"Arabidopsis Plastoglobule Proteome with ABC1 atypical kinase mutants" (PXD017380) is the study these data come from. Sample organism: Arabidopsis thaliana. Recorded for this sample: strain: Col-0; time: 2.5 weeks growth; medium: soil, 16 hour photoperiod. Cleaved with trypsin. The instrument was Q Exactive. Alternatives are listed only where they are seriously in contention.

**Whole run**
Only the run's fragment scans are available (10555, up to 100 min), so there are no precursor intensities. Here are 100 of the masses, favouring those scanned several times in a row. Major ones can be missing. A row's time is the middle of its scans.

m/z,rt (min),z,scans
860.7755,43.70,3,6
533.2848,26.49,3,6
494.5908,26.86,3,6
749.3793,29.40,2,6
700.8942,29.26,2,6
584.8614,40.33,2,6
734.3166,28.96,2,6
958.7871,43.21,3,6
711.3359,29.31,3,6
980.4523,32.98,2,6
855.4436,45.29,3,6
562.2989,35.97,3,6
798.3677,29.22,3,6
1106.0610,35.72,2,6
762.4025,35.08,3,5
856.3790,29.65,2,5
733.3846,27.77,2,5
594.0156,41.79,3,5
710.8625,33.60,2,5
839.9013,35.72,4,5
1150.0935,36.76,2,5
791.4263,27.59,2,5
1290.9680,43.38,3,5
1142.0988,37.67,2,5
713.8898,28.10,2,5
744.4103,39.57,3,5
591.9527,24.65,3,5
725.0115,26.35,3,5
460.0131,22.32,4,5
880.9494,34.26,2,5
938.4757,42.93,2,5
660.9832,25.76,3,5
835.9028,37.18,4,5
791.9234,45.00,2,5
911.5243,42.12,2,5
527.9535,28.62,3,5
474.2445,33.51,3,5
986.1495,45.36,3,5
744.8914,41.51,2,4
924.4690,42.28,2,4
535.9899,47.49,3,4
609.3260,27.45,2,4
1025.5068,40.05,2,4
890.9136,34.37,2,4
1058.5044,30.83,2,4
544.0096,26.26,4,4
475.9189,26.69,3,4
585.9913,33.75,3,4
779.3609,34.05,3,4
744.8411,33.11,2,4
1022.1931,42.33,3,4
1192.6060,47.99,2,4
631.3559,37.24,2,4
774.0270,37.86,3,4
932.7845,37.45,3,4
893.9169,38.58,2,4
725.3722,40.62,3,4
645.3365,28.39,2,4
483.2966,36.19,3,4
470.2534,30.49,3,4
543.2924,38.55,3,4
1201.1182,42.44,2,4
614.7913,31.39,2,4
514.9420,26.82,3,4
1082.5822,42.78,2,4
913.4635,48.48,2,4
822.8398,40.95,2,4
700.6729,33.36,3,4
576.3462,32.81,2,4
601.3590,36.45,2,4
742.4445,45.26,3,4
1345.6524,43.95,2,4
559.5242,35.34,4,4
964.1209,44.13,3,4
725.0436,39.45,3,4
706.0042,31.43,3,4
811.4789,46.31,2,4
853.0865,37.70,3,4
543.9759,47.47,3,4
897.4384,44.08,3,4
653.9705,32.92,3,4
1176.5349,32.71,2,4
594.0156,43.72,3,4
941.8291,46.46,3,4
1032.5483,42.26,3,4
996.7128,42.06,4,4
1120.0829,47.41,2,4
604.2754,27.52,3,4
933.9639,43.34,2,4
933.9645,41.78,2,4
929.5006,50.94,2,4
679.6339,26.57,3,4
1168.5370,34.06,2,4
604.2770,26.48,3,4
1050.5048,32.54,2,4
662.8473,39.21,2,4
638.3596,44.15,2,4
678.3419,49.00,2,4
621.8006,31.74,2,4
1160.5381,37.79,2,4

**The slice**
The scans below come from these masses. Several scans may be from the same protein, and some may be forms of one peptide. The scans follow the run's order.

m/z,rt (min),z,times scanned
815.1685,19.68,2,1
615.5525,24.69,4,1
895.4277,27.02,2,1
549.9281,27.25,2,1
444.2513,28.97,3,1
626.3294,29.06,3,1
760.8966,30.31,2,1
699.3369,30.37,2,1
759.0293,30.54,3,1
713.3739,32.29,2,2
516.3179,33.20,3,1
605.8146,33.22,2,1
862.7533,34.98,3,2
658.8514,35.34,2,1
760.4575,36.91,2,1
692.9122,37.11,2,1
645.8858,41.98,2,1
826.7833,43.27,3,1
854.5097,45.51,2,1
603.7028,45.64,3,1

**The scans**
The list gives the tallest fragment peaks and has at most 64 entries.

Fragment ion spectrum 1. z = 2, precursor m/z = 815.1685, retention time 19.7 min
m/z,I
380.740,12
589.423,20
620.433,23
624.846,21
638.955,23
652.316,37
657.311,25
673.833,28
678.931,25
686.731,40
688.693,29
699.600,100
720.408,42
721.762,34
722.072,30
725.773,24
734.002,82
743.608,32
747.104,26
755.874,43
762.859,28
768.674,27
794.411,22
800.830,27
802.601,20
Best hit: unknown

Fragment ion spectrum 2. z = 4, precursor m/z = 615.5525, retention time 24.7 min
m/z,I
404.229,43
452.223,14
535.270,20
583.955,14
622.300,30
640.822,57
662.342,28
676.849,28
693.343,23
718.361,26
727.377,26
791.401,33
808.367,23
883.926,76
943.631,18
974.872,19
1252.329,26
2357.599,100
Best hit: RQEEGEGRPLQATQADASMGATR (strong, 90%)
Explained peaks: 883.926 b16²⁺ | 640.822 b11²⁺ | 404.229 y4 | 622.300 y6 | 718.361 b13-NH3²⁺ | 693.343 y7 | 808.367 y8 | 535.270 y5

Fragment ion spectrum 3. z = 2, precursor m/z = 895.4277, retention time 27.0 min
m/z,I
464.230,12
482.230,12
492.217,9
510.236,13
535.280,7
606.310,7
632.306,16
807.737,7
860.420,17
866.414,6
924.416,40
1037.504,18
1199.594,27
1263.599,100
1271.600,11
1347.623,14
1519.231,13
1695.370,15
Best hit: GLGAGGNPEIGM(+15.99)NAATESK (strong, 90%)
Explained peaks: 1263.599 y12 | 924.416 y9 | 1199.594 y12-CH4SO | 1037.504 y10 | 860.420 y9-CH4SO | 632.306 y12²⁺ | 510.236 b7-NH3 | 464.230 y4 | 606.310 y6 | 535.280 y5

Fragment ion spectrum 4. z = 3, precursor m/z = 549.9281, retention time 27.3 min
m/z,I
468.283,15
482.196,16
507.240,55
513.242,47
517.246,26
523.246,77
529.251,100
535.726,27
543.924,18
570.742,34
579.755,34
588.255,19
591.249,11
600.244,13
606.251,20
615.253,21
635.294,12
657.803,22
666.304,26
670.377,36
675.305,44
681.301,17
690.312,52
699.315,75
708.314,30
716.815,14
Best hit: unassigned

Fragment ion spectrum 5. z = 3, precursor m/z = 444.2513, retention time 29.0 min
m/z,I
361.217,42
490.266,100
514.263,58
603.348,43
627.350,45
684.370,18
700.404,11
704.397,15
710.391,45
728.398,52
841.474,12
Best hit: IRDEITIEVSR (very strong, 99%)
Explained peaks: 490.266 y4 | 514.263 b4 | 728.398 b6 | 710.391 b6-H2O | 627.350 b5 | 603.348 y5 | 361.217 y3 | 704.397 y6 | 841.474 b7 | 700.404 a6

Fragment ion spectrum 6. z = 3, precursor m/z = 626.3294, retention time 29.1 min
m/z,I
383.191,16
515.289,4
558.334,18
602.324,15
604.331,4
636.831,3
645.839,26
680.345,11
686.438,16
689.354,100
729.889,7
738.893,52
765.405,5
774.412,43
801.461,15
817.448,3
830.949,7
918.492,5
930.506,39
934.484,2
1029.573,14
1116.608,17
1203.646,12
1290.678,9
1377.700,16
Best hit: ESLAVSSSSVEDKGNVLR (very strong, 99%)
Explained peaks: 689.354 y13²⁺ | 738.893 y14²⁺ | 774.412 y15²⁺ | 930.506 y8 | 645.839 y12²⁺ | 558.334 y5 | 1116.608 y10 | 1377.700 y13 | 383.191 b4-H2O | 686.438 y6 | 801.461 y7 | 602.324 y11²⁺ | 1029.573 y9 | 1203.646 y11 | 680.345 y13-H2O²⁺ | 1290.678 y12 | 830.949 y16²⁺ | 729.889 y14-H2O²⁺ | 765.405 y15-H2O²⁺ | 515.289 y9²⁺ | 636.831 y12-H2O²⁺

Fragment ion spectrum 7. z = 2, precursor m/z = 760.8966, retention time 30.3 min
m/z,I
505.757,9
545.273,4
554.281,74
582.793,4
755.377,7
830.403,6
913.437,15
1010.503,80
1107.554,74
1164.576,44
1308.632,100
Best hit: VIGSGPPGTNYTVMK (strong, 90%)
Explained peaks: 1308.632 y13 | 1010.503 y9 | 1107.554 y10 | 554.281 y10²⁺ | 1164.576 y11 | 505.757 y9²⁺ | 755.377 y6 | 582.793 y11²⁺ | 545.273 y10-H2O²⁺

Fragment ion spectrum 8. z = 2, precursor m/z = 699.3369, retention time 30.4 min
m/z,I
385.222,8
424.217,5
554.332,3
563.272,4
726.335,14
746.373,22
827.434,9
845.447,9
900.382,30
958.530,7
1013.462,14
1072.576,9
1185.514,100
Best hit: LVGDIC(+71.04)YEEASK (weak, 40%)
Explained peaks: 1185.514 y10 | 900.382 y7 | 726.335 y6 | 1013.462 y8 | 563.272 y5

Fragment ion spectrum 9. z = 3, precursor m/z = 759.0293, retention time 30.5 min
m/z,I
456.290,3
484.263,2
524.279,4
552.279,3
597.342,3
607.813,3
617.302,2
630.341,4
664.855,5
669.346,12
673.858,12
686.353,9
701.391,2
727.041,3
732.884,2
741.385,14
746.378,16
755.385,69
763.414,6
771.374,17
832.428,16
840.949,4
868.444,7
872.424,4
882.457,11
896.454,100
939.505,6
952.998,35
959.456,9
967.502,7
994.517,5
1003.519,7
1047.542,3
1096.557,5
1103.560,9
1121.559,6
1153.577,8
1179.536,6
Best hit: TLRPEPC(+71.04)VEGYSTPGGYSYK (weak, 40%)
Explained peaks: 771.374 y7 | 959.456 y9 | 1153.577 b10 | 868.444 b7 | 1179.536 y11 | 1096.557 b9 | 872.424 y8 | 597.342 b5 | 484.263 b8²⁺ | 617.302 y5

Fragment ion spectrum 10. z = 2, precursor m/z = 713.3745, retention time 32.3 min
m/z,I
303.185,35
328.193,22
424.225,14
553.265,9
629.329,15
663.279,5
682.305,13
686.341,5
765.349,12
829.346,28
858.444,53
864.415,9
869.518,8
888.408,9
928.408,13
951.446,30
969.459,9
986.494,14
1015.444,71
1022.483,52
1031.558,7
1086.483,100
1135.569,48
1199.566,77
Best hit: ILIASVM(+15.99)EEYNK (very strong, 99%)
Explained peaks: 1086.483 y9 | 1199.566 y10 | 1015.444 y8 | 1022.483 y9-CH4SO | 1135.569 y10-CH4SO | 951.446 y8-CH4SO | 829.346 y6 | 424.225 y3 | 928.408 y7 | 682.305 y5 | 765.349 y6-CH4SO | 553.265 y4 | 864.415 y7-CH4SO

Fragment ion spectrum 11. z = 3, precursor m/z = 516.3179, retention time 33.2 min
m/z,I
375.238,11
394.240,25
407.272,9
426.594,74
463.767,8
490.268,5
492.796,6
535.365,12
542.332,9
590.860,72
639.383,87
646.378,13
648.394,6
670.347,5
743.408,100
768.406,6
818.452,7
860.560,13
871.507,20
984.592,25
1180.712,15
Best hit: GVLPPVLKPGVDISR (very strong, 99%)
Explained peaks: 743.408 y7 | 639.383 y12²⁺ | 426.594 y12³⁺ | 590.860 y11²⁺ | 984.592 y9 | 871.507 y8 | 1180.712 y11 | 535.365 int(PPVLK) | 375.238 y3 | 542.332 y10²⁺ | 492.796 y9²⁺ | 490.268 y4

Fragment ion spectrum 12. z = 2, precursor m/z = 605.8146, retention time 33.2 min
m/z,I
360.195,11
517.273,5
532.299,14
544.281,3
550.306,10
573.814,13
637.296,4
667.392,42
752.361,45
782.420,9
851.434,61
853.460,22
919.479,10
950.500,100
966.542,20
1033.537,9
Best hit: IM(+15.99)VVSDEVFR (strong, 90%)
Explained peaks: 950.500 y8 | 851.434 y7 | 752.361 y6 | 532.299 y4-H2O | 573.814 precursor-CH4SO²⁺ | 360.195 b3 | 550.306 y4 | 1033.537 y9-CH4SO

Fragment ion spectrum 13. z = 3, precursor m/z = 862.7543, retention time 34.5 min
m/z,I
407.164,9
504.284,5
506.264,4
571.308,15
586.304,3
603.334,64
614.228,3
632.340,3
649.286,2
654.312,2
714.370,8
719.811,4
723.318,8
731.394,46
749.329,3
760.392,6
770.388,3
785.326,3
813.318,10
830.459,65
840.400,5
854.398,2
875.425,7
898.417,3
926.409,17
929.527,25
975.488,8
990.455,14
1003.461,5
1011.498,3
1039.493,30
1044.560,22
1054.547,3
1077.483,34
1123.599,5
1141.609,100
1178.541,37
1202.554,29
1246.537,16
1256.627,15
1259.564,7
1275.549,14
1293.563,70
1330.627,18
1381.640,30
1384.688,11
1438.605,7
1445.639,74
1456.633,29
Best hit: AQEEM(+15.99)AHLLYGADPDVVQPMTVR (very strong, 99%)
Explained peaks: 1141.609 y10 | 1445.639 b13 | 830.459 y7 | 603.334 y5 | 731.394 y6 | 1039.493 b9 | 1381.640 b13-CH4SO | 1202.554 b10 | 929.527 y8 | 1044.560 y9 | 1330.627 b12 | 926.409 b8 | 1256.627 y11 | 571.308 y10²⁺ | 1384.688 y13 | 813.318 b7 | 407.164 b7²⁺ | 975.488 b9-CH4SO | 714.370 y6-NH3 | 723.318 b13²⁺ | 1259.564 b11 | 1123.599 y10-H2O | 898.417 a8 | 586.304 y5-NH3 | 749.329 b7-CH4SO | 1011.498 a9 | 785.326 a7

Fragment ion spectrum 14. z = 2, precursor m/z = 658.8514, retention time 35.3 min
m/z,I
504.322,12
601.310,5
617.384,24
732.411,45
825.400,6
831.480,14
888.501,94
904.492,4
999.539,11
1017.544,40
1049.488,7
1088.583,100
Best hit: EVAEGVDLMVVR (very strong, 99%)
Explained peaks: 1088.583 y10 | 888.501 y8 | 732.411 y6 | 1017.544 y9 | 617.384 y5 | 831.480 y7 | 999.539 y9-H2O

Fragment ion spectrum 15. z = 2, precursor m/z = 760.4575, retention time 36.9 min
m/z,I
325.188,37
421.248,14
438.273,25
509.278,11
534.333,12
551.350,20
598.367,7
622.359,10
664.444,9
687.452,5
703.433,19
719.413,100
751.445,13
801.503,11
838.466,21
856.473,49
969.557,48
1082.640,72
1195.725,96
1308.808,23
Best hit: NPILLLHPLGGFTK (very strong, 99%)
Explained peaks: 719.413 y7 | 1195.725 y11 | 1082.640 y10 | 856.473 y8 | 969.557 y9 | 325.188 b3 | 438.273 b4 | 1308.808 y12 | 838.466 y8-H2O | 703.433 y13²⁺ | 421.248 b4-NH3 | 751.445 precursor-H2O²⁺ | 534.333 b5-NH3 | 509.278 y5 | 801.503 b7 | 622.359 y6 | 664.444 b6 | 598.367 y11²⁺

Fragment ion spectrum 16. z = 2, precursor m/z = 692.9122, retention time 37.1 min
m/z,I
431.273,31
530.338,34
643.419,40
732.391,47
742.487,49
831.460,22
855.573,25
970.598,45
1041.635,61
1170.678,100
Best hit: TLEADIVIVGVGAK (very strong, 99%)
Explained peaks: 1170.678 y12 | 1041.635 y11 | 742.487 y8 | 970.598 y10 | 643.419 y7 | 530.338 y6 | 855.573 y9

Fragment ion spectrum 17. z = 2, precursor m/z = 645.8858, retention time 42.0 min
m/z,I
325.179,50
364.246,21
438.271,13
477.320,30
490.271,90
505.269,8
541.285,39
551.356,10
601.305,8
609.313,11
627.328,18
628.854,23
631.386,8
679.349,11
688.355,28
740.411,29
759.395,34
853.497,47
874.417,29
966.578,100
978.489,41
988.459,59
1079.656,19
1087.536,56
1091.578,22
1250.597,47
Against scan 15, the neutral mass is about 229.14 Da lighter. Shared peaks include scan 15's b4. Moved by the same mass: scan 15's y7 to 490.271 (y5 here), y8 to 627.328 (y6 here), y9 to 740.411 (y7 here), y10 to 853.497 (y8 here), y11 to 966.578 (y9 here).
Best hit: NPILLLHPLGGF (very strong, 99%)
Explained peaks: 966.578 y9 | 490.271 y5 | 853.497 y8 | 477.320 int(LLLH) | 740.411 y7 | 1079.656 y10 | 627.328 y6 | 438.271 b4 | 551.356 b5

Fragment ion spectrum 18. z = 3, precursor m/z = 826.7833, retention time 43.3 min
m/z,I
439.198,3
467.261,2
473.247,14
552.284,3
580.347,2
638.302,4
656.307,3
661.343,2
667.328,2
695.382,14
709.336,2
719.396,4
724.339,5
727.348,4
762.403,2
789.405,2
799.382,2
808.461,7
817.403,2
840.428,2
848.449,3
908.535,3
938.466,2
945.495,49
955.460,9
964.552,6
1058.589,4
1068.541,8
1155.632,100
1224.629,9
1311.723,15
Best hit: EMPIGGAALDLVGVPLPEETISAAK (very strong, 99%)
Explained peaks: 1155.632 y11 | 945.495 y9 | 1311.723 y13 | 473.247 y9²⁺ | 1224.629 b13 | 955.460 b10 | 1068.541 b11 | 638.302 b7-H2O | 727.348 b8 | 1058.589 y10 | 719.396 y7 | 656.307 b7 | 848.449 y8 | 709.336 b8-H2O | 467.261 int(PIGGAA) | 840.428 b9

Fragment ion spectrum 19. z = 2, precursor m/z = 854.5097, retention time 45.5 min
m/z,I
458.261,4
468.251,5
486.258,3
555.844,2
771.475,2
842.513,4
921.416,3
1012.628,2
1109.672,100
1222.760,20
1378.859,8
Best hit: ESIGVIPGLAVILVGDR (strong, 90%)
Explained peaks: 1109.672 y11 | 1222.760 y12 | 1378.859 y14 | 468.251 b5-H2O | 842.513 y8 | 458.261 a5 | 486.258 b5 | 1012.628 y10 | 771.475 y7

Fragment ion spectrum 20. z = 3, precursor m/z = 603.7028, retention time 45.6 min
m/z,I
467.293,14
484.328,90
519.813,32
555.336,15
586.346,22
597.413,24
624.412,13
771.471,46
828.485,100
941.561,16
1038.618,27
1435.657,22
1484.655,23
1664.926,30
Best hit: FVVQLLAPLGC(+71.04)LPIVR (weak, 40%)
Explained peaks: 828.485 y7 | 484.328 y4 | 771.471 b7 | 519.813 y9²⁺ | 1038.618 b10 | 597.413 y5 | 941.561 y8 | 555.336 y10²⁺ | 467.293 y4-NH3

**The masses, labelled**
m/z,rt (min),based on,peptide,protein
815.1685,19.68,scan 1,unlabelled,-
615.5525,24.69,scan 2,RQEEGEGRPLQATQADASMGATR,FTSZ2-2
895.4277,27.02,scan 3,GLGAGGNPEIGM(+15.99)NAATESK,FTSZ2-2
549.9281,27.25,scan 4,unlabelled,-
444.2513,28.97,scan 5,IRDEITIEVSR,FOLD4
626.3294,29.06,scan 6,ESLAVSSSSVEDKGNVLR,IGPS
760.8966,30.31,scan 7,VIGSGPPGTNYTVMK,PYD1
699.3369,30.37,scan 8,LVGDIC(+71.04)YEEASK (only a guess),"FOLD4, if the peptide is right"
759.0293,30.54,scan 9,TLRPEPC(+71.04)VEGYSTPGGYSYK (only a guess),"PYD1, if the peptide is right"
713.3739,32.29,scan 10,ILIASVM(+15.99)EEYNK,PYD1
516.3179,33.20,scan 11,GVLPPVLKPGVDISR,ESM1
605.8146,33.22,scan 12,IM(+15.99)VVSDEVFR,CORI3
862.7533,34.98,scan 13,AQEEM(+15.99)AHLLYGADPDVVQPMTVR,ESM1
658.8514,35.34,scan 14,EVAEGVDLMVVR,IMDH2
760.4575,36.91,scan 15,NPILLLHPLGGFTK,APS1 (or a close relative)
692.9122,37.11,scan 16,TLEADIVIVGVGAK,MDAR1
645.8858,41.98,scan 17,NPILLLHPLGGF,APS1 (or a close relative)
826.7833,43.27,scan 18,EMPIGGAALDLVGVPLPEETISAAK,IMDH2
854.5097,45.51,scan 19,ESIGVIPGLAVILVGDR,FOLD4
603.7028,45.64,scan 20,FVVQLLAPLGC(+71.04)LPIVR (only a guess),"ESM1, if the peptide is right"

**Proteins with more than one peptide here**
- Scans 2 and 3: 2 peptides of Cell division protein FtsZ homolog 2-2, chloroplastic (FTSZ2-2, Q9LXJ0). These scans cover residues 173-191 and 422-444 of its 473 residues.
- Scans 5 and 19: 2 peptides of Bifunctional protein FolD 4, chloroplastic (FOLD4, O65271). These scans cover residues 81-91 and 94-110 of its 360 residues. Scan 8 may belong here too.
- Scans 7 and 10: 2 peptides of Dihydropyrimidine dehydrogenase (NADP(+)), chloroplastic (PYD1, Q9LVI9). These scans cover residues 66-80 and 156-167 of its 426 residues. Scan 9 may belong here too.
- Scans 11 and 13: 2 peptides of GDSL esterase/lipase ESM1 (ESM1, Q9LJG3). These scans cover residues 96-110 and 332-354 of its 392 residues. Scan 20 may belong here too.
- Scans 14 and 18: 2 peptides of 3-isopropylmalate dehydrogenase 2, chloroplastic (IMDH2, P93832). These scans cover residues 80-104 and 163-174 of its 405 residues.
- Scans 15 and 17: 2 peptides of ATP sulfurylase 1, chloroplastic (APS1, Q9LIK9). These scans cover residues 274-287 of its 463 residues. Each could also come from a close relative.